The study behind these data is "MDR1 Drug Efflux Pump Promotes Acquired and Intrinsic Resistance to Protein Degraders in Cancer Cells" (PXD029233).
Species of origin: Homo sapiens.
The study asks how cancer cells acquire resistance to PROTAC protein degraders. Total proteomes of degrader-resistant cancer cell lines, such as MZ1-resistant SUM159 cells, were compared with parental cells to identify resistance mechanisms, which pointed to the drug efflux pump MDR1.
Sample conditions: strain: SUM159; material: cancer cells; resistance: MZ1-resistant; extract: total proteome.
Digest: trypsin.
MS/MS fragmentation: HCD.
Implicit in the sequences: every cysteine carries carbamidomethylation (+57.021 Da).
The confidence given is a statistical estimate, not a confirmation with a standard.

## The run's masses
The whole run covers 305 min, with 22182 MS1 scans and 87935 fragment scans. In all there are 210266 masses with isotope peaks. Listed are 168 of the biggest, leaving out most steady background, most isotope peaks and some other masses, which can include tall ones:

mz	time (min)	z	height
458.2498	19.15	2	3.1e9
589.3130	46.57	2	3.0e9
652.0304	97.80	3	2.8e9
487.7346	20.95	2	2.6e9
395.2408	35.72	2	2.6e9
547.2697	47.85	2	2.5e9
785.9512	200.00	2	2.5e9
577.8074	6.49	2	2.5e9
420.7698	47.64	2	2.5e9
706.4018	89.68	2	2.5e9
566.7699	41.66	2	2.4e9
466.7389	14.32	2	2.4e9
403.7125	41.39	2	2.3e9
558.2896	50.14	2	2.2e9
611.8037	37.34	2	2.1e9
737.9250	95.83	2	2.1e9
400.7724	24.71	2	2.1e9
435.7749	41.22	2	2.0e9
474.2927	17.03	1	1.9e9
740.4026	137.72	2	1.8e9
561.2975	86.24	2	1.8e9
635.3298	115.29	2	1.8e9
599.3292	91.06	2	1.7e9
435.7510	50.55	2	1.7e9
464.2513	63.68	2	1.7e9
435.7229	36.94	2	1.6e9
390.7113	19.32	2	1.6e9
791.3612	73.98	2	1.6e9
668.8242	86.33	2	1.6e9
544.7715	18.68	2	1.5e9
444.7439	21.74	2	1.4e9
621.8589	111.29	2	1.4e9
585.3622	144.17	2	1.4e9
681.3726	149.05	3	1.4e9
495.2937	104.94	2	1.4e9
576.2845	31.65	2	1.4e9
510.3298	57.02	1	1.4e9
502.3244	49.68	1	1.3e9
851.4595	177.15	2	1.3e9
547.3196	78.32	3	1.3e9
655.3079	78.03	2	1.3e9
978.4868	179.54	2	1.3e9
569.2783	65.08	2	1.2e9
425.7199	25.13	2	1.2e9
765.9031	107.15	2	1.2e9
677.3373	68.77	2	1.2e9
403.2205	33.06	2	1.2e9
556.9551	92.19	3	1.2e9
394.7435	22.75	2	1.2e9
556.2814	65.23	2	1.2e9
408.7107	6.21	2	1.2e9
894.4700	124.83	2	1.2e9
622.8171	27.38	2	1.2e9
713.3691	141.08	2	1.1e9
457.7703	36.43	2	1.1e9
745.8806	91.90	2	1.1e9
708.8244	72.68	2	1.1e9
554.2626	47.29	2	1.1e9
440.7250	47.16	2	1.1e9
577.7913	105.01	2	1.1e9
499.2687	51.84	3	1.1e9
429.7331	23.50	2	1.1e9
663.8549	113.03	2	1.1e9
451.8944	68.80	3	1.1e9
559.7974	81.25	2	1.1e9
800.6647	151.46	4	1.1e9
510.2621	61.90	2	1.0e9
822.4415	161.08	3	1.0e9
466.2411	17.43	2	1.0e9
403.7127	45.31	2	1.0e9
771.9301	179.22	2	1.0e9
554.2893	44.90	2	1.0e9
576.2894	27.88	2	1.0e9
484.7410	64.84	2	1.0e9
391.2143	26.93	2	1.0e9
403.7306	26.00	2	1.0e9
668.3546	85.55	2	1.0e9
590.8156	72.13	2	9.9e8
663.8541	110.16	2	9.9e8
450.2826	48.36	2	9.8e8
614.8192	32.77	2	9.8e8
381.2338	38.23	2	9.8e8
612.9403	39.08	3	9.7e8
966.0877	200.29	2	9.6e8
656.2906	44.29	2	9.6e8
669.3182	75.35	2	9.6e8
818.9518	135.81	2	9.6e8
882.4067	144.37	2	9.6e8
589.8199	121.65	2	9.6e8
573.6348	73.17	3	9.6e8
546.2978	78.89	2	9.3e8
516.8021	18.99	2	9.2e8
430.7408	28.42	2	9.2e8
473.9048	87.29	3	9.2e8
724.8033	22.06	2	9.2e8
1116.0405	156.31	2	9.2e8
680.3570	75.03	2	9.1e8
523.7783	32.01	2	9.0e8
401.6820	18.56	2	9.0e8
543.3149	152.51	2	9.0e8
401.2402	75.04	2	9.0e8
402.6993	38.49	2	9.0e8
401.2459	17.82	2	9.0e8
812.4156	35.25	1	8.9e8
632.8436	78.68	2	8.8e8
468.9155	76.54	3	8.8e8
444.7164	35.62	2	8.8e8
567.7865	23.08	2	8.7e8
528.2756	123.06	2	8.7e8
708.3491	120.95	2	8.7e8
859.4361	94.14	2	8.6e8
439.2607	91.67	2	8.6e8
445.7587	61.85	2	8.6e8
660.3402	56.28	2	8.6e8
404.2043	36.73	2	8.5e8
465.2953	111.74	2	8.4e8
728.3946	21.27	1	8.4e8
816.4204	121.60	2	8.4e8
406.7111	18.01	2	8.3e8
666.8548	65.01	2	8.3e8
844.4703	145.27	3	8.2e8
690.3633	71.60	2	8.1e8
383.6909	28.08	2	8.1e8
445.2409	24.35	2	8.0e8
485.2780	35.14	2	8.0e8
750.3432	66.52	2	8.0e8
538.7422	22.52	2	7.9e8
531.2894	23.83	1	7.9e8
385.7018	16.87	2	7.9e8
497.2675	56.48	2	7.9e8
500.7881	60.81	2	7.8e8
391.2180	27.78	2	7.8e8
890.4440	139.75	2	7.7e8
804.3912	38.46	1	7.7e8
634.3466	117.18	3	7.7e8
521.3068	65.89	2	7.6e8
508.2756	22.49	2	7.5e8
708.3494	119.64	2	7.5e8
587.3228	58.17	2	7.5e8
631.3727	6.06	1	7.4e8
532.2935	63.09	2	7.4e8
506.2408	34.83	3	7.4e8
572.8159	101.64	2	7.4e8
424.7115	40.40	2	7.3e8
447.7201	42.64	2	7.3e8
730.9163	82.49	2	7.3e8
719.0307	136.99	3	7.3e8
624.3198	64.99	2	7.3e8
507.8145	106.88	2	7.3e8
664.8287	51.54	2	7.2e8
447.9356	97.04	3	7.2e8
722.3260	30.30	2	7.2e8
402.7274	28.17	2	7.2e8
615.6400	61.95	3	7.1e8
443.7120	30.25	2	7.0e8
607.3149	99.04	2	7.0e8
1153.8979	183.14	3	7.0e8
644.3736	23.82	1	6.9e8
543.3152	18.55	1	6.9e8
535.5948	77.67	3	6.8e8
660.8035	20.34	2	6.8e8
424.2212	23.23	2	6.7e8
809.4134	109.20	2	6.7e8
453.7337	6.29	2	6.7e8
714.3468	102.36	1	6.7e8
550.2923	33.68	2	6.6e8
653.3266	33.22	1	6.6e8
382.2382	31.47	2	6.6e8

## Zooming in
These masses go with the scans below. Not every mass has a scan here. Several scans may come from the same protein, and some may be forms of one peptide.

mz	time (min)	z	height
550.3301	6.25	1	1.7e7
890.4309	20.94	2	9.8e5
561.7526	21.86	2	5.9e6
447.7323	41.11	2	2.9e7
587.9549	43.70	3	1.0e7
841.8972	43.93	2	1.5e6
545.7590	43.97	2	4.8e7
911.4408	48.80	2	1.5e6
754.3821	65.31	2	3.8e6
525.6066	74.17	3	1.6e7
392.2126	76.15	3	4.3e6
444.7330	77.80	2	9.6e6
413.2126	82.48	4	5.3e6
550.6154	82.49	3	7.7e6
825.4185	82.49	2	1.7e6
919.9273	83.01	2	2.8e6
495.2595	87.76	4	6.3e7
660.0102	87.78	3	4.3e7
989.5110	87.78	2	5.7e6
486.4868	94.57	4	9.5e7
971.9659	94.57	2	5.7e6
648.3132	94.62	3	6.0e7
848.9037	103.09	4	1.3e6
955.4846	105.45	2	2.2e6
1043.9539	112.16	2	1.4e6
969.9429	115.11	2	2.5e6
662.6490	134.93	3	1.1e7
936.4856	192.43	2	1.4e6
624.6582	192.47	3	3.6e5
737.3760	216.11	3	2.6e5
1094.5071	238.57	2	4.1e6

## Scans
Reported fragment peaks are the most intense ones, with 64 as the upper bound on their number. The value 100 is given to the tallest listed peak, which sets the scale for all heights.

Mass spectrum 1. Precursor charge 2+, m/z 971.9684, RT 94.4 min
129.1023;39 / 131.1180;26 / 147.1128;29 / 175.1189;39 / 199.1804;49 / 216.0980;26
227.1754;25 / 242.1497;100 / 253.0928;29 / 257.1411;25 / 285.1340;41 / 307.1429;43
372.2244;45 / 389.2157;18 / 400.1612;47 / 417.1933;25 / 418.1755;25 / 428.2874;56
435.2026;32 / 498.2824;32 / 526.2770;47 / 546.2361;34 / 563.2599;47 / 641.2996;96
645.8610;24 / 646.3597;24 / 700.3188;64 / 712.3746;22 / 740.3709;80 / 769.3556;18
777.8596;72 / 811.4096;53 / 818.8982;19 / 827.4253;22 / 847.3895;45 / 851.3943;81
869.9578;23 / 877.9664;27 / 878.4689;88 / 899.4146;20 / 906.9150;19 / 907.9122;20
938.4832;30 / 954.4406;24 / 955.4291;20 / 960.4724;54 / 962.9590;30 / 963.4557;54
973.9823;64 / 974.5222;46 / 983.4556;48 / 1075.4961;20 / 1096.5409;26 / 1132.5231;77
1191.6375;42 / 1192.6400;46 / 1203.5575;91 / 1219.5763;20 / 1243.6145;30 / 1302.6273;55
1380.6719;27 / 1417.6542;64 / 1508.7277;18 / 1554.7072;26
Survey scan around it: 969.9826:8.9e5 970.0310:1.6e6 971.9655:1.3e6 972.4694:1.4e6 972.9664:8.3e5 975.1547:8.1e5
Peptide call: LQFHDVAGDIFHQQCK
Match confidence: confident
From: Glucose-6-phosphate 1-dehydrogenase (G6PD, P11413)
Fragment assignments: 147.1128 = y1, 307.1429 = y2, 435.2026 = y3, 563.2599 = y4, 700.3188 = y5, 847.3895 = y6, 960.4724 = y7, 1075.4961 = y8, 1132.5231 = y9, 1203.5575 = y10, 1302.6273 = y11, 1417.6542 = y12, 1554.7072 = y13, 777.8596 = y13²⁺, 851.3943 = y14²⁺, 242.1497 = b2, 389.2157 = b3, 526.2770 = b4, 641.2996 = b5, 740.3709 = b6, 811.4096 = b7, 983.4556 = b9, 1096.5409 = b10, 1243.6145 = b11, 1380.6719 = b12, 1508.7277 = b13, 818.8982 = b14²⁺, 129.1023 = y1-H2O, 417.1933 = y3-H2O, 418.1755 = y3-NH3, 546.2361 = y4-NH3, 906.9150 = y15-NH3²⁺, 498.2824 = a4, 712.3746 = a6, 962.9590 = precursor-H2O²⁺, 963.4557 = precursor-NH3²⁺, 253.0928 = int HD, 257.1411 = int FH-CO, 285.1340 = int FH, 400.1612 = int FHD

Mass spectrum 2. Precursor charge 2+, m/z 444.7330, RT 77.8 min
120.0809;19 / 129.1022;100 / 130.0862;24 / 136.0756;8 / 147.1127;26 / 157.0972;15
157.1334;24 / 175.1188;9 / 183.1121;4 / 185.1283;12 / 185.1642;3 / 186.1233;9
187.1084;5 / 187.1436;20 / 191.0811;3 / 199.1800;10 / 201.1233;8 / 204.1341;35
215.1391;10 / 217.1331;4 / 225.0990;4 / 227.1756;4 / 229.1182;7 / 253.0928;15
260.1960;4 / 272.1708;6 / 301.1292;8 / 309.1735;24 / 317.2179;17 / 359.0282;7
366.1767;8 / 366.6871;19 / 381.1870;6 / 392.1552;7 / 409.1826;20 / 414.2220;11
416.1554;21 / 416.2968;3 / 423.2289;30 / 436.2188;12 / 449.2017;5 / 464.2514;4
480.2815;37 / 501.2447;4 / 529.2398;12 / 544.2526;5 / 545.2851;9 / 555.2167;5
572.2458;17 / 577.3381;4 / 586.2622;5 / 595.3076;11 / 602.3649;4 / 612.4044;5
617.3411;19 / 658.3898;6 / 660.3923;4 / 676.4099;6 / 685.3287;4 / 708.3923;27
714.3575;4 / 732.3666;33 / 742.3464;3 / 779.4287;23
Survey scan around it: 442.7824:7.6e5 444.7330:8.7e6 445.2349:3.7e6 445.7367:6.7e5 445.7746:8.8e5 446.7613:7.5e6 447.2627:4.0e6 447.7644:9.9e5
Peptide call: [Carbamyl]-IDHYLGK
Match confidence: probable
From: Glucose-6-phosphate 1-dehydrogenase (G6PD, P11413)
Fragment assignments: 147.1127 = y1, 204.1341 = y2, 317.2179 = y3, 480.2815 = y4, 617.3411 = y5, 309.1735 = y5²⁺, 732.3666 = y6, 366.6871 = y6²⁺, 157.0972 = b1, 409.1826 = b3, 572.2458 = b4, 685.3287 = b5, 742.3464 = b6, 130.0862 = y1-NH3, 186.1233 = y2-H2O, 187.1084 = y2-NH3, 714.3575 = y6-H2O, 129.1022 = a1, 381.1870 = a3, 544.2526 = a4, 436.2188 = precursor-NH3²⁺, 225.0990 = int DH-CO, 253.0928 = int DH, 301.1292 = int HY, 416.1554 = int DHY, 529.2398 = int DHYL, 136.0756 = immonium Y

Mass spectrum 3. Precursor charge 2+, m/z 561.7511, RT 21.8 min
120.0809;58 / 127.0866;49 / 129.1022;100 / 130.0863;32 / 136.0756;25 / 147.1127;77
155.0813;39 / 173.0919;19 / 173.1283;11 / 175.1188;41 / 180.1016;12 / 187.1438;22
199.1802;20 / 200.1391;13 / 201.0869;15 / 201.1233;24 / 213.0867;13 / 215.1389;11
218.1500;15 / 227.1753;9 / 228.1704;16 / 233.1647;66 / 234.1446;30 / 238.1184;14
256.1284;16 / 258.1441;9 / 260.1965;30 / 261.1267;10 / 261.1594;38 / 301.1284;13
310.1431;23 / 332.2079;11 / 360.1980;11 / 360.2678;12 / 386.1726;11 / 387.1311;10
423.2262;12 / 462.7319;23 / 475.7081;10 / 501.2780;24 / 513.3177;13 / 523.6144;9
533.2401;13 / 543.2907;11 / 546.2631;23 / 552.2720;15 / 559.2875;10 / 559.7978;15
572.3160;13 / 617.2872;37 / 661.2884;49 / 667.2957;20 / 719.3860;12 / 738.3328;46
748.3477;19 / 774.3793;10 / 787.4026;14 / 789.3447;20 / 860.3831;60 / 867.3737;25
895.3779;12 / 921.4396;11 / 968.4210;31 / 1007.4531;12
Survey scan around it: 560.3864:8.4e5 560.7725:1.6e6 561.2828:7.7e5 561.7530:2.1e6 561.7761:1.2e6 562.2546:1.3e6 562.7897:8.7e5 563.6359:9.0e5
Peptide call: GPTEADELM[Dioxidation]K
Match confidence: probable
From: Glucose-6-phosphate 1-dehydrogenase (G6PD, P11413)
Fragment assignments: 147.1127 = y1, 310.1431 = y2, 423.2262 = y3, 552.2720 = y4, 667.2957 = y5, 738.3328 = y6, 867.3737 = y7, 968.4210 = y8, 533.2401 = y9²⁺, 155.0813 = b2, 256.1284 = b3, 129.1022 = y1-H2O, 130.0863 = y1-NH3, 475.7081 = y8-H2O²⁺, 238.1184 = b3-H2O, 127.0866 = a2

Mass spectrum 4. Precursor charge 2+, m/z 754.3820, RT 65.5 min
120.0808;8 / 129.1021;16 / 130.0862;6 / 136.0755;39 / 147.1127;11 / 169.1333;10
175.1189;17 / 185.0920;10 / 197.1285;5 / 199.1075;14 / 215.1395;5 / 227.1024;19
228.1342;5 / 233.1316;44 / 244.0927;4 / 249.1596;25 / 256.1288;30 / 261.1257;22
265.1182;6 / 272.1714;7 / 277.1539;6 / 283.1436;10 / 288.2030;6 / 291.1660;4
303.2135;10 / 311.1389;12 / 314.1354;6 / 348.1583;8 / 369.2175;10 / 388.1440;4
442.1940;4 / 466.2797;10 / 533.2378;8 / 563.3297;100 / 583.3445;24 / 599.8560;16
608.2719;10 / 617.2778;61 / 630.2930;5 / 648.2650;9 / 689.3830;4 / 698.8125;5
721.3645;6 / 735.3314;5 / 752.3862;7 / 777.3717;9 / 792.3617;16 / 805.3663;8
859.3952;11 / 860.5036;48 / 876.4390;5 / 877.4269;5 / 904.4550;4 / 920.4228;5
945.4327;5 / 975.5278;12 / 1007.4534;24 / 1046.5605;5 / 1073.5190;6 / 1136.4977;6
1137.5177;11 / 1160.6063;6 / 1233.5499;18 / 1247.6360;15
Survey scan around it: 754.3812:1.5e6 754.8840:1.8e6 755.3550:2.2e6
Peptide call: M[Oxidation]ISNADPSIPPPPR
Match confidence: confident
From: Epidermal growth factor receptor kinase substrate 8 (EPS8, Q12929)
Fragment assignments: 175.1189 = y1, 272.1714 = y2, 466.2797 = y4, 563.3297 = y5, 860.5036 = y8, 975.5278 = y9, 1046.5605 = y10, 1160.6063 = y11, 1247.6360 = y12, 261.1257 = b2, 348.1583 = b3, 533.2378 = b5, 648.2650 = b6, 945.4327 = b9, 197.1285 = b2-CH4SO, 233.1316 = a2, 388.1440 = int SNAD

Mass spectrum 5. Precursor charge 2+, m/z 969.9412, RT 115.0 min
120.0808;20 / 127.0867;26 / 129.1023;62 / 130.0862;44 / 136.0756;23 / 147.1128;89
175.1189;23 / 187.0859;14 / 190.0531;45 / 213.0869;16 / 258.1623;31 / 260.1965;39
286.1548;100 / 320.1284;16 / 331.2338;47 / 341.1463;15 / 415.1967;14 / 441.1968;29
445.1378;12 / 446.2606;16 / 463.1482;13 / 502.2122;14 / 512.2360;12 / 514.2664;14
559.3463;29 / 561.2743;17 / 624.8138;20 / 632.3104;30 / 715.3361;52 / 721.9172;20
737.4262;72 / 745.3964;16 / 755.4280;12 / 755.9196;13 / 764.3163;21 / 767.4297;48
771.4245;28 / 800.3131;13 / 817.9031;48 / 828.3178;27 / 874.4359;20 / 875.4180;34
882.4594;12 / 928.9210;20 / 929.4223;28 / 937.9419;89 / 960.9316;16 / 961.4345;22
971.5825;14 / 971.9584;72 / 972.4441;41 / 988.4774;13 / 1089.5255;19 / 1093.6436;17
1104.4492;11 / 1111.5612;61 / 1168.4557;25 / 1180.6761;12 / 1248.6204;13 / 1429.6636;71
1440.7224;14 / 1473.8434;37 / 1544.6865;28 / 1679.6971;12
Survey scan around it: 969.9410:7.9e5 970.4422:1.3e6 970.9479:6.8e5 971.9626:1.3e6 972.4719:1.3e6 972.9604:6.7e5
Peptide call: [Carbamyl]-M[Oxidation]NGTLDHPDQPDLDAIK
Match confidence: likely
From: CUGBP Elav-like family member 1 (CELF1, Q92879), if the peptide is right
Fragment assignments: 147.1128 = y1, 260.1965 = y2, 331.2338 = y3, 446.2606 = y4, 559.3463 = y5, 771.4245 = y7, 1111.5612 = y10, 1248.6204 = y11, 624.8138 = y11²⁺, 817.9031 = y15²⁺, 1679.6971 = b15, 129.1023 = y1-H2O, 130.0862 = y1-NH3, 882.4594 = y8-NH3, 937.9419 = precursor-CH4SO²⁺, 960.9316 = precursor-H2O²⁺, 961.4345 = precursor-NH3²⁺, 341.1463 = int PDQ, 441.1968 = int PDLD, 512.2360 = int PDLDA

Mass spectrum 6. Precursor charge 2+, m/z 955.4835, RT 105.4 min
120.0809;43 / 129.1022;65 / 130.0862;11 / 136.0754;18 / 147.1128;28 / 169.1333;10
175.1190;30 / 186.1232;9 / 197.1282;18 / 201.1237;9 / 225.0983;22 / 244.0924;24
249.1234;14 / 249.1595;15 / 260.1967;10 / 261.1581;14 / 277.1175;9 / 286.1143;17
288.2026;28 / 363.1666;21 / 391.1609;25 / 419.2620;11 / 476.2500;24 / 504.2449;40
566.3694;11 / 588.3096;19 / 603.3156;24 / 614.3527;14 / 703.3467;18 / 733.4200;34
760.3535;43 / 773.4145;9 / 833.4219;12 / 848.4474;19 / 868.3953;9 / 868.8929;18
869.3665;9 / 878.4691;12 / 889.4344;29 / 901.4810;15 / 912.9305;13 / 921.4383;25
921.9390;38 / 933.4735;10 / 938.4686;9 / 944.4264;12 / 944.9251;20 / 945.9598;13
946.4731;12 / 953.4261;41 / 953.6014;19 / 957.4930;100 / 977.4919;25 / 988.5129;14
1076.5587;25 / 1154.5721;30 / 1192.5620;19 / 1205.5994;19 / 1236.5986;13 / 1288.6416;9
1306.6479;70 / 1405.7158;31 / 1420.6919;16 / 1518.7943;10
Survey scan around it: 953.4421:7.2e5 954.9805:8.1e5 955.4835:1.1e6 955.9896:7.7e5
Peptide call: no reliable match

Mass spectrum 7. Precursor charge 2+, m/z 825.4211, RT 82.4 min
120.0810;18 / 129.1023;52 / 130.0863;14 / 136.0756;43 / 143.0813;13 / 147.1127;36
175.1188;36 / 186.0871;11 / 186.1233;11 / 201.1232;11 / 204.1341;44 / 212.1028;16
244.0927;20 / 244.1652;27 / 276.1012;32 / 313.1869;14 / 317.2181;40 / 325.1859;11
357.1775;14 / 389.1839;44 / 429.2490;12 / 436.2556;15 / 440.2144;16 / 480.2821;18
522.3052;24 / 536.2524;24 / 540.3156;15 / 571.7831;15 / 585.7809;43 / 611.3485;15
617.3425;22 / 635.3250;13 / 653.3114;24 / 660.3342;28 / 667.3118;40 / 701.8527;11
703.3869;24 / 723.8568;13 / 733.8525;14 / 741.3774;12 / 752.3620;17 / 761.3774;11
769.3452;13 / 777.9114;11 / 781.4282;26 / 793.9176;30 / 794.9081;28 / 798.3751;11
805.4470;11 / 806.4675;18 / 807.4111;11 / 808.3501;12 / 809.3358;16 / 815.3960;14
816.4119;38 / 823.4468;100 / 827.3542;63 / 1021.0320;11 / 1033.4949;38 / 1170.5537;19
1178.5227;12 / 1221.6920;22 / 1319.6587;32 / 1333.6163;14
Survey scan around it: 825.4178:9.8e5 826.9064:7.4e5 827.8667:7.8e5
Against scan 2, this peptide measures about 761.38 Da heavier. The peaks in common include that scan's y1, y2, y3, y4 and y5. Moved by the same mass: that scan's b3 to 1170.5537 (b9 here), b4 to 1333.6163 (b10 here).
Peptide call: EDQIYRIDHYLGK
Match confidence: confident
From: Glucose-6-phosphate 1-dehydrogenase (G6PD, P11413)
Fragment assignments: 147.1127 = y1, 204.1341 = y2, 317.2181 = y3, 480.2821 = y4, 617.3425 = y5, 703.3869 = y11²⁺, 1033.4949 = b8, 1170.5537 = b9, 585.7809 = b9²⁺, 1333.6163 = b10, 667.3118 = b10²⁺, 723.8568 = b11²⁺, 752.3620 = b12²⁺, 129.1023 = y1-H2O, 130.0863 = y1-NH3, 186.1233 = y2-H2O, 816.4119 = precursor-H2O²⁺, 357.1775 = int DQI, 136.0756 = immonium Y

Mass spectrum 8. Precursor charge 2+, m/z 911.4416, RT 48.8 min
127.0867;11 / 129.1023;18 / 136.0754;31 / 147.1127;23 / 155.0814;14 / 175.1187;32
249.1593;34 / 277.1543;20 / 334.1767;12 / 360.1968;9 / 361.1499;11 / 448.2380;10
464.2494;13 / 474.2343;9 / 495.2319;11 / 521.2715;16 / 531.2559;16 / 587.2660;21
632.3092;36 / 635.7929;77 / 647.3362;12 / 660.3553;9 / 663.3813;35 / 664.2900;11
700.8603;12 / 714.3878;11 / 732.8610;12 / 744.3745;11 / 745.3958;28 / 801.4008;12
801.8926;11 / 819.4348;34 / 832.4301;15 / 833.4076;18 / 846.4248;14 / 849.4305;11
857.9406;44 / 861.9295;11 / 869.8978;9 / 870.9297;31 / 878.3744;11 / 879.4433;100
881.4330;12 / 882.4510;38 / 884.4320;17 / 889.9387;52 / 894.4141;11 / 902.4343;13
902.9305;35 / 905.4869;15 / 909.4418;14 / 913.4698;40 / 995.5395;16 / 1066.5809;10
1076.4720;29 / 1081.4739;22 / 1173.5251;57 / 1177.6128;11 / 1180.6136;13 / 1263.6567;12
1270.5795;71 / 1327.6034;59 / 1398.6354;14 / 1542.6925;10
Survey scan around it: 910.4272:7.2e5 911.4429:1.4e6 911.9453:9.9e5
Peptide call: [Carbamyl]-LNSHM[Oxidation]NALHLGSQANR
Match confidence: probable
From: Glucose-6-phosphate 1-dehydrogenase (G6PD, P11413)
Fragment assignments: 175.1187 = y1, 360.1968 = y3, 632.3092 = y6, 745.3958 = y7, 882.4510 = y8, 995.5395 = y9, 1066.5809 = y10, 1180.6136 = y11, 732.8610 = y13²⁺, 833.4076 = y15²⁺, 495.2319 = b4, 1263.6567 = y12-CH4SO, 700.8603 = y13-CH4SO²⁺, 801.4008 = y15-CH4SO²⁺, 1173.5251 = b10-NH3, 587.2660 = b10-NH3²⁺, 129.1023 = a1, 879.4433 = precursor-CH4SO²⁺, 902.4343 = precursor-H2O²⁺, 902.9305 = precursor-NH3²⁺

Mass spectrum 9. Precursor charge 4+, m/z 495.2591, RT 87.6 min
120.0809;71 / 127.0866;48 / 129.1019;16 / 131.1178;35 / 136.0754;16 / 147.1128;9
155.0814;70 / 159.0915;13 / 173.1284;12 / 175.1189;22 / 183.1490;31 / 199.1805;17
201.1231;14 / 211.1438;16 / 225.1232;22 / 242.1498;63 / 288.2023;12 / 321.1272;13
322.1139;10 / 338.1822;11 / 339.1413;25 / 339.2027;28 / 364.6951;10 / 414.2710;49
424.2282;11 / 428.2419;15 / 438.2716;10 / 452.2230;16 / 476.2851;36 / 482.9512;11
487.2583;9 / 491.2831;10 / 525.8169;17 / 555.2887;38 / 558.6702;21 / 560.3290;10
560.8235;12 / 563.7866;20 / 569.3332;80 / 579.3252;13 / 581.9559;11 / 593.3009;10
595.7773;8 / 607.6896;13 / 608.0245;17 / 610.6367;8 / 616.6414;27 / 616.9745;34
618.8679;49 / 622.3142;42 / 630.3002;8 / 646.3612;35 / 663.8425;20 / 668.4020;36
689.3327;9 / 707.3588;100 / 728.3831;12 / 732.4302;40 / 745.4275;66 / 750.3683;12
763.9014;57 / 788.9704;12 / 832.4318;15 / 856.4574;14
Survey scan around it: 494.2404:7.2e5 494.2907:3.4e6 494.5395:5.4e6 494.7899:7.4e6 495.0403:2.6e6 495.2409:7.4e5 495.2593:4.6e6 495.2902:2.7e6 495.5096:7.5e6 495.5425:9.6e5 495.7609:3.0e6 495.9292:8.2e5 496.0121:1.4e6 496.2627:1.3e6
Peptide call: LSNHISSLFREDQIYR
Match confidence: confident
From: Glucose-6-phosphate 1-dehydrogenase (G6PD, P11413)
Fragment assignments: 175.1189 = y1, 338.1822 = y2, 579.3252 = y4, 563.7866 = y8²⁺, 663.8425 = y10²⁺, 707.3588 = y11²⁺, 763.9014 = y12²⁺, 832.4318 = y13²⁺, 555.2887 = y13³⁺, 593.3009 = y14³⁺, 622.3142 = y15³⁺, 201.1231 = b2, 452.2230 = b4, 173.1284 = a2, 424.2282 = a4, 339.1413 = int SNH, 120.0809 = immonium F, 136.0754 = immonium Y

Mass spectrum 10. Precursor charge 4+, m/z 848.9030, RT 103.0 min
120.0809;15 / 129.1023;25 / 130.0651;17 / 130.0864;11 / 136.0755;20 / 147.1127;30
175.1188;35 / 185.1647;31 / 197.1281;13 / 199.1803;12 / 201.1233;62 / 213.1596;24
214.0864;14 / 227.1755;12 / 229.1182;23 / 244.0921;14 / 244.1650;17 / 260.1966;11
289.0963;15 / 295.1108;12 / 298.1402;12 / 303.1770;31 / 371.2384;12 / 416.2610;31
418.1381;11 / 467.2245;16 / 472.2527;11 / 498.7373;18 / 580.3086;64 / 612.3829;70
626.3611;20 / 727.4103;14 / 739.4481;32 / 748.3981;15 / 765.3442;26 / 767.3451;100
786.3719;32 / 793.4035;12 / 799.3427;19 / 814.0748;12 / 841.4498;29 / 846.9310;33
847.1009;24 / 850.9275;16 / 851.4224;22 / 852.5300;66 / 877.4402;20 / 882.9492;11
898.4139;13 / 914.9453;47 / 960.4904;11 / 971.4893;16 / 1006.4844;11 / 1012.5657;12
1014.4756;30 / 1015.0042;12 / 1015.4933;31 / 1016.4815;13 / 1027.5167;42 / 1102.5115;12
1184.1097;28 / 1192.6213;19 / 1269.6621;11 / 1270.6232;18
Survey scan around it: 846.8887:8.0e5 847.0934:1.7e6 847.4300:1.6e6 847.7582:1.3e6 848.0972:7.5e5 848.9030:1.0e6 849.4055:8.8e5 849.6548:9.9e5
Peptide call: HTEVLPAEEENDSLGADGTHGAGAM[Oxidation]ESAAGVLIK
Match confidence: probable
From: Enhancer of mRNA-decapping protein 4 (EDC4, Q6P2E9)
Fragment assignments: 147.1127 = y1, 260.1966 = y2, 793.4035 = y17²⁺, 914.9453 = y20²⁺, 971.4893 = y21²⁺, 1015.0042 = y22²⁺, 467.2245 = b4, 580.3086 = b5, 748.3981 = b7, 877.4402 = b8, 1006.4844 = b9, 129.1023 = y1-H2O, 130.0864 = y1-NH3, 882.9492 = y20-CH4SO²⁺

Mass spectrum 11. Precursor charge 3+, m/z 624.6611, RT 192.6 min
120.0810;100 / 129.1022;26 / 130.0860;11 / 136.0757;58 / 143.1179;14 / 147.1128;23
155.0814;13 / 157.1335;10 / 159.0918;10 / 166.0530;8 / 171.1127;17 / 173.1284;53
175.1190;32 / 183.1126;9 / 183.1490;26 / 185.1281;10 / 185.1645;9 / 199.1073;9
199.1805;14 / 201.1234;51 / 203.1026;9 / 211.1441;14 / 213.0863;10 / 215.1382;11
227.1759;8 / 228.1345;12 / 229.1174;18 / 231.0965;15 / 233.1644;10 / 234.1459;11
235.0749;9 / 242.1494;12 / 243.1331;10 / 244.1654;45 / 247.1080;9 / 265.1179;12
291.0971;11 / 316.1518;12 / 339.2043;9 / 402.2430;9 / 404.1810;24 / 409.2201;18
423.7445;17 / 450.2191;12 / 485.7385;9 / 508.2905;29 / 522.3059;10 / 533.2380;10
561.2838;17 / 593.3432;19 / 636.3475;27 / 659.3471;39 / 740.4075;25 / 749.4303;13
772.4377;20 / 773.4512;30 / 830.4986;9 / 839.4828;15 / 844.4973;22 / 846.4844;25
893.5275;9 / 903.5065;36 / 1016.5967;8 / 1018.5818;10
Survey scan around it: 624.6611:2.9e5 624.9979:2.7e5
Peptide call: EYGLETYLGPLQVAYR
Match confidence: probable
From: Ribosome-releasing factor 2, mitochondrial (GFM2, Q969S9)
Fragment assignments: 175.1190 = y1, 409.2201 = y3, 508.2905 = y4, 636.3475 = y5, 749.4303 = y6, 846.4844 = y7, 423.7445 = y7²⁺, 903.5065 = y8, 1016.5967 = y9, 265.1179 = a2, 339.2043 = int PLQ, 136.0757 = immonium Y

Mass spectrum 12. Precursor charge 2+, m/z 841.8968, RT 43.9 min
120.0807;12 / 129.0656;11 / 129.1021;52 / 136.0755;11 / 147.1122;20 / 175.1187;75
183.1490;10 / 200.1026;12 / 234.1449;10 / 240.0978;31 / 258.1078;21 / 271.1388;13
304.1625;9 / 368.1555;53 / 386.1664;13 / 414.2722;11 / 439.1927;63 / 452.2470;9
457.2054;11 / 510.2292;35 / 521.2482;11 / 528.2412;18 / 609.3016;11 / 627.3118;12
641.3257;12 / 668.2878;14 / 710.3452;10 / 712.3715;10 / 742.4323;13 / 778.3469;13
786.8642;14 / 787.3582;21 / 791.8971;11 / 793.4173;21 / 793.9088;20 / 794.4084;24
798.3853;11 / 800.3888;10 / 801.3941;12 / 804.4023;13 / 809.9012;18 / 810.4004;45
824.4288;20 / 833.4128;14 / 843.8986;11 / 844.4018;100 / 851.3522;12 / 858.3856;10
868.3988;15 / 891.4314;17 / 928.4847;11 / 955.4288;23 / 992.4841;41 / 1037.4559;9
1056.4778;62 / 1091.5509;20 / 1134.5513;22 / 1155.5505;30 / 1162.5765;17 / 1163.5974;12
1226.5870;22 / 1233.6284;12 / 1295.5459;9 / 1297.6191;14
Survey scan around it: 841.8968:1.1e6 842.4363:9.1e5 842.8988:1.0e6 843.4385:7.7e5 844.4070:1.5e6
Peptide call: EQQAAVTSSIM[Oxidation]QAM[Oxidation]R
Match confidence: confident
From: Enhancer of mRNA-decapping protein 4 (EDC4, Q6P2E9)
Fragment assignments: 175.1187 = y1, 521.2482 = y4, 668.2878 = y5, 868.3988 = y7, 955.4288 = y8, 1056.4778 = y9, 1155.5505 = y10, 1226.5870 = y11, 1297.6191 = y12, 258.1078 = b2, 386.1664 = b3, 457.2054 = b4, 528.2412 = b5, 627.3118 = b6, 804.4023 = y7-CH4SO, 891.4314 = y8-CH4SO, 992.4841 = y9-CH4SO, 1091.5509 = y10-CH4SO, 1233.6284 = y12-CH4SO, 240.0978 = b2-H2O, 368.1555 = b3-H2O, 439.1927 = b4-H2O, 510.2292 = b5-H2O, 609.3016 = b6-H2O, 710.3452 = b7-H2O, 200.1026 = int QA, 271.1388 = int QAA

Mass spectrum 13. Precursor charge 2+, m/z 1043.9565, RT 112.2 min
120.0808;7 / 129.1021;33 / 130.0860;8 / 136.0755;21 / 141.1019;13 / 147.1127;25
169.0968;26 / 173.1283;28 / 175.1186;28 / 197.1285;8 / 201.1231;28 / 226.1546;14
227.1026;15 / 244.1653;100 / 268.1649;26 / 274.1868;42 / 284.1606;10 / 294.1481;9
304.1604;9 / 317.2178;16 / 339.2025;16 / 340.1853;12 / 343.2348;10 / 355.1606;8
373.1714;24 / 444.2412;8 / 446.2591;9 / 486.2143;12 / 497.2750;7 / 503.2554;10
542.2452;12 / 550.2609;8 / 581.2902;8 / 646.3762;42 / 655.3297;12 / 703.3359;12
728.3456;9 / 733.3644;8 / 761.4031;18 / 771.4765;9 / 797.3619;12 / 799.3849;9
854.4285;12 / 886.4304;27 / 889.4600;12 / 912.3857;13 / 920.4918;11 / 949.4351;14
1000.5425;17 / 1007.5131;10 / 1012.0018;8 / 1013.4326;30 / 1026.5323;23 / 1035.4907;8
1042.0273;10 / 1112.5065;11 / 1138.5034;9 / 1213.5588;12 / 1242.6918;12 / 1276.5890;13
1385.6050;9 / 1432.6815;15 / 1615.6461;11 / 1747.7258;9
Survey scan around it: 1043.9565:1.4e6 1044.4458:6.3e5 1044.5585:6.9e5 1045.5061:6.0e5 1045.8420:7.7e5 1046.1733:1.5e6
Peptide call: SLGDVDDGDTVTDFM[Oxidation]AQER
Match confidence: probable
From: Ribosome-releasing factor 2, mitochondrial (GFM2, Q969S9)
Fragment assignments: 175.1186 = y1, 304.1604 = y2, 503.2554 = y4, 797.3619 = y6, 912.3857 = y7, 1013.4326 = y8, 1112.5065 = y9, 1213.5588 = y10, 1385.6050 = y12, 1615.6461 = y14, 201.1231 = b2, 373.1714 = b4, 733.3644 = y6-CH4SO, 949.4351 = y8-CH4SO, 355.1606 = b4-H2O, 173.1283 = a2, 120.0808 = immonium F

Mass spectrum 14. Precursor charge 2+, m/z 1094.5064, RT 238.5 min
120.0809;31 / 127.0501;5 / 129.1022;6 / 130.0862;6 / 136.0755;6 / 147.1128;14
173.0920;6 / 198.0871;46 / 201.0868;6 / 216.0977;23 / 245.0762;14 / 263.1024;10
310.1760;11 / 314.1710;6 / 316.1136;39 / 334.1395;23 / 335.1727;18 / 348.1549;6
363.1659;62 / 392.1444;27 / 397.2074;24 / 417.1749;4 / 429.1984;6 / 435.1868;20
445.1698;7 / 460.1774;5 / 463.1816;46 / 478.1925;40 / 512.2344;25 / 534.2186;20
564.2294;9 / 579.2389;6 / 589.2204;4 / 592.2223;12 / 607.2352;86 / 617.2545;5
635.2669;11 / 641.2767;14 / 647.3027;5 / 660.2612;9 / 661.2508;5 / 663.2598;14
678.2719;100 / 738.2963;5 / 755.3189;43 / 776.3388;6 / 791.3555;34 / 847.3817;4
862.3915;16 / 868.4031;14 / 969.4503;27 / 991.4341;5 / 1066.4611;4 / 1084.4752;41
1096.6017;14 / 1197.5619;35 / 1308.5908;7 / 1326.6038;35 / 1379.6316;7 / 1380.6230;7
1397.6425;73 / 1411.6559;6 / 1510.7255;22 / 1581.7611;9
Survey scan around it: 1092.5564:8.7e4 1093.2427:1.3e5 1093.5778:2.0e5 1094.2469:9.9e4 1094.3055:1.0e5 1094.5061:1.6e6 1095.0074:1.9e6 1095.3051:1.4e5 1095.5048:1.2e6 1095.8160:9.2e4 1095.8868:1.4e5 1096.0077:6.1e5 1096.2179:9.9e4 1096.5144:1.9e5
Peptide call: [Carbamyl]-TAFDEAIAELDTLNEDSYK
Match confidence: probable
From: 14-3-3 protein theta (YWHAQ, P27348)
Fragment assignments: 147.1128 = y1, 310.1760 = y2, 397.2074 = y3, 512.2344 = y4, 641.2767 = y5, 755.3189 = y6, 868.4031 = y7, 969.4503 = y8, 1084.4752 = y9, 1197.5619 = y10, 1326.6038 = y11, 1397.6425 = y12, 1510.7255 = y13, 1581.7611 = y14, 216.0977 = b2, 363.1659 = b3, 478.1925 = b4, 607.2352 = b5, 678.2719 = b6, 791.3555 = b7, 862.3915 = b8, 991.4341 = b9, 129.1022 = y1-H2O, 130.0862 = y1-NH3, 738.2963 = y6-NH3, 1066.4611 = y9-H2O, 1308.5908 = y11-H2O, 1379.6316 = y12-H2O, 1380.6230 = y12-NH3, 198.0871 = b2-H2O, 460.1774 = b4-H2O, 589.2204 = b5-H2O, 660.2612 = b6-H2O, 335.1727 = a3, 579.2389 = a5, 173.0920 = int EA-CO, 201.0868 = int EA, 245.0762 = int DE, 263.1024 = int FD, 314.1710 = int EAI, 316.1136 = int DEA, 334.1395 = int AFD, 392.1444 = int FDE, 429.1984 = int DEAI, 463.1816 = int AFDE, 120.0809 = immonium F, 136.0755 = immonium Y

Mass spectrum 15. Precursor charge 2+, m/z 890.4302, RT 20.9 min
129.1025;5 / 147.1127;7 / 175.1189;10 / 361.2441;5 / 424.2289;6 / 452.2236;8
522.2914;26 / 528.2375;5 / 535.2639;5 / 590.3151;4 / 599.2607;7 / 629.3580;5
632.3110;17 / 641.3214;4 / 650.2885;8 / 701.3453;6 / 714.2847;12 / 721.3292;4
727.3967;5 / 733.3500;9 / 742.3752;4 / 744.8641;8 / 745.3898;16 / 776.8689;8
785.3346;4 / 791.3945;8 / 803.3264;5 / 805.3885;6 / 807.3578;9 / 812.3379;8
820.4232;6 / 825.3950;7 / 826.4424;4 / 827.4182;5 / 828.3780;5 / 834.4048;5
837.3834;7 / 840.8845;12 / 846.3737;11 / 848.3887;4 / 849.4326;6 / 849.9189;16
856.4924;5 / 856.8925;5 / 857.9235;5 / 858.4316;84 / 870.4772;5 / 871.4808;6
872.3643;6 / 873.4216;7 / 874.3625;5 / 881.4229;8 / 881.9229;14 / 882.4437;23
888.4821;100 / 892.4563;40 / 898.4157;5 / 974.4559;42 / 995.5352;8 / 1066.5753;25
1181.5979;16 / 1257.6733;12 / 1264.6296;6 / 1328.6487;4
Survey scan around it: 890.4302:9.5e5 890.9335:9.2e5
Against scan 8, this peptide measures about 42.02 Da lighter. The peaks in common include that scan's y1, y6, y7, y8, y9 and y10.
Peptide call: LNSHM[Oxidation]N[Deamidated]ALHLGSQANR
Match confidence: confident
From: Glucose-6-phosphate 1-dehydrogenase (G6PD, P11413)
Fragment assignments: 175.1189 = y1, 632.3110 = y6, 745.3898 = y7, 882.4437 = y8, 995.5352 = y9, 1066.5753 = y10, 1181.5979 = y11, 1328.6487 = y12, 733.3500 = y13²⁺, 776.8689 = y14²⁺, 452.2236 = b4, 599.2607 = b5, 714.2847 = b6, 785.3346 = b7, 898.4157 = b8, 727.3967 = y7-H2O, 744.8641 = y14-CH4SO²⁺, 535.2639 = b5-CH4SO, 650.2885 = b6-CH4SO, 721.3292 = b7-CH4SO, 834.4048 = b8-CH4SO, 424.2289 = a4, 858.4316 = precursor-CH4SO²⁺, 881.4229 = precursor-H2O²⁺, 881.9229 = precursor-NH3²⁺

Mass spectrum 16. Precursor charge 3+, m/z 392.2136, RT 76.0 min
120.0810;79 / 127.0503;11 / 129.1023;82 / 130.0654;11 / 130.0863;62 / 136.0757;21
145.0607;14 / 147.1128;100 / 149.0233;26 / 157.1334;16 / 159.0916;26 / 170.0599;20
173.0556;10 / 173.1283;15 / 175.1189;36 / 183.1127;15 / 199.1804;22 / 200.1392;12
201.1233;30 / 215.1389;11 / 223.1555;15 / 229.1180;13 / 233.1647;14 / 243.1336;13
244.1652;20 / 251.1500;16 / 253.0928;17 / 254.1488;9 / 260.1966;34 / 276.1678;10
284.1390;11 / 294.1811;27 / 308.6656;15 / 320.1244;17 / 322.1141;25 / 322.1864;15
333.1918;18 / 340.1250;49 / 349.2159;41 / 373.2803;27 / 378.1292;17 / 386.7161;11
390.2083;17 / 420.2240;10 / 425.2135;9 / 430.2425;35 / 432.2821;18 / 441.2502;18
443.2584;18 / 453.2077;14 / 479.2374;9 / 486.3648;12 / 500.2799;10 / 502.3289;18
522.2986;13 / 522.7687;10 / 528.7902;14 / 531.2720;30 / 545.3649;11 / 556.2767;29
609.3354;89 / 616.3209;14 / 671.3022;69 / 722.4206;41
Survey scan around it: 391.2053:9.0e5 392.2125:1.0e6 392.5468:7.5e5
Peptide call: LSN[Deamidated]HISSLFR
Match confidence: confident
From: Glucose-6-phosphate 1-dehydrogenase (G6PD, P11413)
Fragment assignments: 175.1189 = y1, 322.1864 = y2, 522.2986 = y4, 609.3354 = y5, 722.4206 = y6, 430.2425 = y7²⁺, 531.2720 = y9²⁺, 201.1233 = b2, 453.2077 = b4, 183.1127 = b2-H2O, 173.1283 = a2, 425.2135 = a4, 322.1141 = int SN[Deamidated]H-H2O, 340.1250 = int SN[Deamidated]H, 120.0810 = immonium F

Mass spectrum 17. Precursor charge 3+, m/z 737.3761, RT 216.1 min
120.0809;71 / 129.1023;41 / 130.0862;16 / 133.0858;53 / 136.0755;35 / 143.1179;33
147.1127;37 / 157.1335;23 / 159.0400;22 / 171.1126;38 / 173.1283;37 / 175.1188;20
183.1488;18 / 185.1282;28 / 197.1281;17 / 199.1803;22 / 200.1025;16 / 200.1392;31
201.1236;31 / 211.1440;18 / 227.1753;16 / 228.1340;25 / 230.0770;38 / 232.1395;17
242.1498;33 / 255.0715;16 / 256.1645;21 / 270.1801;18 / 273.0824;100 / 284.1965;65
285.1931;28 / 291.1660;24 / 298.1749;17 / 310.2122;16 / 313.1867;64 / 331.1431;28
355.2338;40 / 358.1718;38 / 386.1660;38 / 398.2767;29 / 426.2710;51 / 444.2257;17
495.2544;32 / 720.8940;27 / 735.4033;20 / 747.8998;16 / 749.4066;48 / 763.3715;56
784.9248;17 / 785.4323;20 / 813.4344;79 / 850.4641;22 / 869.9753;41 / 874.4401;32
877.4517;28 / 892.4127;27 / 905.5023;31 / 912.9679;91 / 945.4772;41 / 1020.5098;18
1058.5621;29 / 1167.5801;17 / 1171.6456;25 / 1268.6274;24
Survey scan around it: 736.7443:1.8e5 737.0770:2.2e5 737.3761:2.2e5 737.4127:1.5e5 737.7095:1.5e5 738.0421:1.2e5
Peptide call: [Carbamyl]-DNIACVILTFKEPFGTEGR
Match confidence: probable
From: Glucose-6-phosphate 1-dehydrogenase (G6PD, P11413)
Fragment assignments: 175.1188 = y1, 232.1395 = y2, 763.3715 = y7, 892.4127 = y8, 1020.5098 = y9, 1167.5801 = y10, 1268.6274 = y11, 747.8998 = y13²⁺, 877.4517 = y15²⁺, 912.9679 = y16²⁺, 159.0400 = b1, 273.0824 = b2, 386.1660 = b3, 255.0715 = b2-H2O, 358.1718 = a3, 331.1431 = int ACV, 444.2257 = int IACV, 120.0809 = immonium F

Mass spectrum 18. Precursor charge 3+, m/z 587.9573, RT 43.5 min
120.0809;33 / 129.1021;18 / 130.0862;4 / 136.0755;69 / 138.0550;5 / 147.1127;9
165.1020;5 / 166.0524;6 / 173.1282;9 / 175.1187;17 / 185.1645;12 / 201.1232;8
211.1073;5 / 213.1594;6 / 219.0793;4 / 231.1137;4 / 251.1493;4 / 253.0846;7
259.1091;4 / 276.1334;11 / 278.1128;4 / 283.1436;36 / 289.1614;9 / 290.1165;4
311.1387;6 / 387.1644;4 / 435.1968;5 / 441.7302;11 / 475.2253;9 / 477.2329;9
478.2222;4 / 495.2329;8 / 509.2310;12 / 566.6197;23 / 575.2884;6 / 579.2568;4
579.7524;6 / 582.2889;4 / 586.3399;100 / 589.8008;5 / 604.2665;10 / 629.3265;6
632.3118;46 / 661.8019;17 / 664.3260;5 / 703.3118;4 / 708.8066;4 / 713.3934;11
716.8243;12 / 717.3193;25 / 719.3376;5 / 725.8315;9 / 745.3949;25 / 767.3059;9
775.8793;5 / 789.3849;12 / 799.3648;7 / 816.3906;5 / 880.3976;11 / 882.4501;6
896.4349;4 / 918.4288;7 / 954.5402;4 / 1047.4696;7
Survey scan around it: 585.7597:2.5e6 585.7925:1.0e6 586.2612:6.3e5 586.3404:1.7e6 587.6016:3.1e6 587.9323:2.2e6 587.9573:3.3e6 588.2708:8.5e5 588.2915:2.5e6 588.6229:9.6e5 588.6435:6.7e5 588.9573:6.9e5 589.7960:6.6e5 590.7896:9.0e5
Compared with scan 15, the neutral mass is about 18.00 Da lighter. Shared peaks include that scan's y1, y6, y7 and y8.
Peptide call: LN[Ammonia-loss]SHM[Oxidation]NALHLGSQANR
Match confidence: likely
From: Glucose-6-phosphate 1-dehydrogenase (G6PD, P11413), if the peptide is right
Fragment assignments: 175.1187 = y1, 289.1614 = y2, 575.2884 = y5, 632.3118 = y6, 745.3949 = y7, 882.4501 = y8, 441.7302 = y8²⁺, 664.3260 = y12²⁺, 211.1073 = b2, 435.1968 = b4, 767.3059 = b7, 880.3976 = b8, 509.2310 = b9²⁺, 703.3118 = b7-CH4SO, 566.6197 = precursor-CH4SO³⁺

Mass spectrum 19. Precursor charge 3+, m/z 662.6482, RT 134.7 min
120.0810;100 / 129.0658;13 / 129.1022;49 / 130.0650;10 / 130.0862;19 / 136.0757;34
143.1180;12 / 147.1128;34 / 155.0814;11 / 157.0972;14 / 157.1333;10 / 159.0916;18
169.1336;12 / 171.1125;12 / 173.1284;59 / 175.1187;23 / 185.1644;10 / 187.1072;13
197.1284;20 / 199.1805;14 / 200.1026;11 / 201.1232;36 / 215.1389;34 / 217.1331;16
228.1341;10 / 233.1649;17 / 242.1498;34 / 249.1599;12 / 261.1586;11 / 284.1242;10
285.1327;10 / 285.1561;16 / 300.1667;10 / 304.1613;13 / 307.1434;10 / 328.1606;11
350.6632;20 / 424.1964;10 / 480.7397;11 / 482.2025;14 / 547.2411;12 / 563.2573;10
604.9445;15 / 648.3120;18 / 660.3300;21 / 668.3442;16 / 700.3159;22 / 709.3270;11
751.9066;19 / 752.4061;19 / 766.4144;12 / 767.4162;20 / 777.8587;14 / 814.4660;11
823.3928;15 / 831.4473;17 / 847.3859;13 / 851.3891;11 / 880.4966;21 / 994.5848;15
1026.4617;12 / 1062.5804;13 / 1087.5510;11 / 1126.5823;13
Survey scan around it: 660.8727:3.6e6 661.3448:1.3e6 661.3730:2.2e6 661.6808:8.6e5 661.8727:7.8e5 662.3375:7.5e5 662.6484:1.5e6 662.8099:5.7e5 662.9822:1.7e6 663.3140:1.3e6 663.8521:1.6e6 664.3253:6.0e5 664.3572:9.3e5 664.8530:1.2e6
Against scan 1, this peptide measures about 43.00 Da heavier. Recurring here: scan 1's y1, y2, y4, y5, y6, y13²⁺ and y14²⁺. Shifted by that mass: that scan's b2 to 285.1561, b9 to 1026.4617.
Peptide call: [Carbamyl]-LQFHDVAGDIFHQQCK
Match confidence: probable
From: Glucose-6-phosphate 1-dehydrogenase (G6PD, P11413)
Fragment assignments: 147.1128 = y1, 307.1434 = y2, 563.2573 = y4, 700.3159 = y5, 350.6632 = y5²⁺, 847.3859 = y6, 424.1964 = y6²⁺, 480.7397 = y7²⁺, 709.3270 = y12²⁺, 777.8587 = y13²⁺, 851.3891 = y14²⁺, 157.0972 = b1, 285.1561 = b2, 1026.4617 = b9, 130.0862 = y1-NH3, 129.1022 = a1, 228.1341 = int VAG, 120.0810 = immonium F

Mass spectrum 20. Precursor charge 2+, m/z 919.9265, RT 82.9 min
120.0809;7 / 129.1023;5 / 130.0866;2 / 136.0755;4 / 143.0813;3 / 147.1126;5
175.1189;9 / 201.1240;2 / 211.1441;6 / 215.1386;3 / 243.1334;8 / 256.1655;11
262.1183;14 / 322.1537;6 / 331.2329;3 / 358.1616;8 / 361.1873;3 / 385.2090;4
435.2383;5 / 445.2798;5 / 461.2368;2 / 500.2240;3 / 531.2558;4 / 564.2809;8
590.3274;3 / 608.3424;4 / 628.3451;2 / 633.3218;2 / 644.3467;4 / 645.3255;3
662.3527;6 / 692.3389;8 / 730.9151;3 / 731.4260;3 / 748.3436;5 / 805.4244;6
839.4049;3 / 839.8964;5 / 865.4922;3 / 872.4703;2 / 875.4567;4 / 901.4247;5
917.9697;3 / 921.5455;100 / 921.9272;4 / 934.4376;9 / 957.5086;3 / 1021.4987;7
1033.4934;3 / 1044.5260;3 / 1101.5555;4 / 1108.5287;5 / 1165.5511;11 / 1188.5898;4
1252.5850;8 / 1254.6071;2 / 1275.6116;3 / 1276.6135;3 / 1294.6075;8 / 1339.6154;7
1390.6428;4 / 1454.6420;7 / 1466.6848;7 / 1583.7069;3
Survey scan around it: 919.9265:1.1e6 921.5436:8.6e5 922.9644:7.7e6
Peptide call: AALEDSSGSSELQEIM[Oxidation]R
Match confidence: confident
From: Epidermal growth factor receptor kinase substrate 8 (EPS8, Q12929)
Fragment assignments: 175.1189 = y1, 322.1537 = y2, 435.2383 = y3, 564.2809 = y4, 692.3389 = y5, 805.4244 = y6, 1021.4987 = y8, 1108.5287 = y9, 1165.5511 = y10, 1252.5850 = y11, 1339.6154 = y12, 1454.6420 = y13, 143.0813 = b2, 256.1655 = b3, 385.2090 = b4, 628.3451 = y5-CH4SO, 1044.5260 = y9-CH4SO, 1101.5555 = y10-CH4SO, 1188.5898 = y11-CH4SO, 1275.6116 = y12-CH4SO, 1390.6428 = y13-CH4SO, 358.1616 = int LED, 1276.6135 = y12-CH4SO isotope

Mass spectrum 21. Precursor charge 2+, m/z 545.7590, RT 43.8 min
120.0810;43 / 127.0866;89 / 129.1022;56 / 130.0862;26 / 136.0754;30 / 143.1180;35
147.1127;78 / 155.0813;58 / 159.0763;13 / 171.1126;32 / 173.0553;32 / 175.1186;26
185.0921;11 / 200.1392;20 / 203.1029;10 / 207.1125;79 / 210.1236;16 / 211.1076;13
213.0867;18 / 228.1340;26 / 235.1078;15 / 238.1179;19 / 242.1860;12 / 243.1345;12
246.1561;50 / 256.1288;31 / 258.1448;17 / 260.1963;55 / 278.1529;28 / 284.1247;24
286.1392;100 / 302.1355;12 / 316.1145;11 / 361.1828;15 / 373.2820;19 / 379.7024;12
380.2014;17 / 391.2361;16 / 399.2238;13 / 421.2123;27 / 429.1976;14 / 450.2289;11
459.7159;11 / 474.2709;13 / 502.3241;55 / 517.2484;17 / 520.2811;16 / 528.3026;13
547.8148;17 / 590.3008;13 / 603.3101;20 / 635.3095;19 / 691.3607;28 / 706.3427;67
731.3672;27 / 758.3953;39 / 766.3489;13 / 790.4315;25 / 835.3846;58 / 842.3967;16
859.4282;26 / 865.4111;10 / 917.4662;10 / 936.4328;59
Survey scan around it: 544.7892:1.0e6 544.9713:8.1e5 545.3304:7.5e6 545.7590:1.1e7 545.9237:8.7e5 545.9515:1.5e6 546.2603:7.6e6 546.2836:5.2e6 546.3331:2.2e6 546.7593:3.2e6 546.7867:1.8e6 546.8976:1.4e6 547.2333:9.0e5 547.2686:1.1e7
Against scan 3, this peptide measures about 31.98 Da lighter. The peaks in common include scan 3's b2, b3 and y1. Shifted by that mass: that scan's y2 to 278.1529, y3 to 391.2361, y4 to 520.2811, y5 to 635.3095, y6 to 706.3427.
Peptide call: GPTEADELMK
Match confidence: confident
From: Glucose-6-phosphate 1-dehydrogenase (G6PD, P11413)
Fragment assignments: 147.1127 = y1, 278.1529 = y2, 391.2361 = y3, 520.2811 = y4, 635.3095 = y5, 706.3427 = y6, 835.3846 = y7, 936.4328 = y8, 517.2484 = y9²⁺, 155.0813 = b2, 256.1288 = b3, 129.1022 = y1-H2O, 130.0862 = y1-NH3, 459.7159 = y8-H2O²⁺, 238.1179 = b3-H2O, 127.0866 = a2, 228.1340 = a3, 284.1247 = int TEA-H2O, 302.1355 = int TEA, 316.1145 = int EAD, 429.1976 = int ADEL

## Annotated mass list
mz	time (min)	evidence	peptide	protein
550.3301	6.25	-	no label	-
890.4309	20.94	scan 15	LNSHM[Oxidation]N[Deamidated]ALHLGSQANR	G6PD
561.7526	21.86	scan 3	GPTEADELM[Dioxidation]K	G6PD
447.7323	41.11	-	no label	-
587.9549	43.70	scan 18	LN[Ammonia-loss]SHM[Oxidation]NALHLGSQANR (uncertain)	G6PD, if the peptide is right
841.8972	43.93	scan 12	EQQAAVTSSIM[Oxidation]QAM[Oxidation]R	EDC4
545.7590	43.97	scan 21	GPTEADELMK	G6PD
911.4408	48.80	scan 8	[Carbamyl]-LNSHM[Oxidation]NALHLGSQANR	G6PD
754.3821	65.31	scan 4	M[Oxidation]ISNADPSIPPPPR	EPS8
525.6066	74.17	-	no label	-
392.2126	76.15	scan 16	LSN[Deamidated]HISSLFR	G6PD
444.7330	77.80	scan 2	[Carbamyl]-IDHYLGK	G6PD
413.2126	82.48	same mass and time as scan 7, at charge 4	EDQIYRIDHYLGK	G6PD
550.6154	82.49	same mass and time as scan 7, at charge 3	EDQIYRIDHYLGK	G6PD
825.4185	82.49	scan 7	EDQIYRIDHYLGK	G6PD
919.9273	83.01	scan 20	AALEDSSGSSELQEIM[Oxidation]R	EPS8
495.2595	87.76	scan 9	LSNHISSLFREDQIYR	G6PD
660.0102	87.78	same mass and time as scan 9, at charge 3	LSNHISSLFREDQIYR	G6PD
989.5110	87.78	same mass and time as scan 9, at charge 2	LSNHISSLFREDQIYR	G6PD
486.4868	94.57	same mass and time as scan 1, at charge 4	LQFHDVAGDIFHQQCK	G6PD
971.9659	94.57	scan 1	LQFHDVAGDIFHQQCK	G6PD
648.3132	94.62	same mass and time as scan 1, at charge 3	LQFHDVAGDIFHQQCK	G6PD
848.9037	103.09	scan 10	HTEVLPAEEENDSLGADGTHGAGAM[Oxidation]ESAAGVLIK	EDC4
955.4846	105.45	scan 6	no label	-
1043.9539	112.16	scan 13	SLGDVDDGDTVTDFM[Oxidation]AQER	GFM2
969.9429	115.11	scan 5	[Carbamyl]-M[Oxidation]NGTLDHPDQPDLDAIK (uncertain)	CELF1, if the peptide is right
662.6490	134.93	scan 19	[Carbamyl]-LQFHDVAGDIFHQQCK	G6PD
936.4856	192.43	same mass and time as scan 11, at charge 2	EYGLETYLGPLQVAYR	GFM2
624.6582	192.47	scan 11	EYGLETYLGPLQVAYR	GFM2
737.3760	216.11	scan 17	[Carbamyl]-DNIACVILTFKEPFGTEGR	G6PD
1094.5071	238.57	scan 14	[Carbamyl]-TAFDEAIAELDTLNEDSYK	YWHAQ

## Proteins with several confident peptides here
- Scans 1, 2, 3, 7, 8, 9, 15, 16, 17, 19 and 21: 8 peptides of Glucose-6-phosphate 1-dehydrogenase (G6PD, P11413). These scans cover residues 121-136, 183-205, 228-246, 371-386 and 488-497 of its 515 residues. Scan 18 may belong here too.
- Scans 4 and 20: 2 peptides of Epidermal growth factor receptor kinase substrate 8 (EPS8, Q12929). These scans cover residues 201-214 and 782-798 of its 822 residues.
- Scans 10 and 12: 2 peptides of Enhancer of mRNA-decapping protein 4 (EDC4, Q6P2E9). These scans cover residues 474-507 and 1233-1247 of its 1401 residues.
- Scans 11 and 13: 2 peptides of Ribosome-releasing factor 2, mitochondrial (GFM2, Q969S9). These scans cover residues 99-117 and 550-565 of its 779 residues.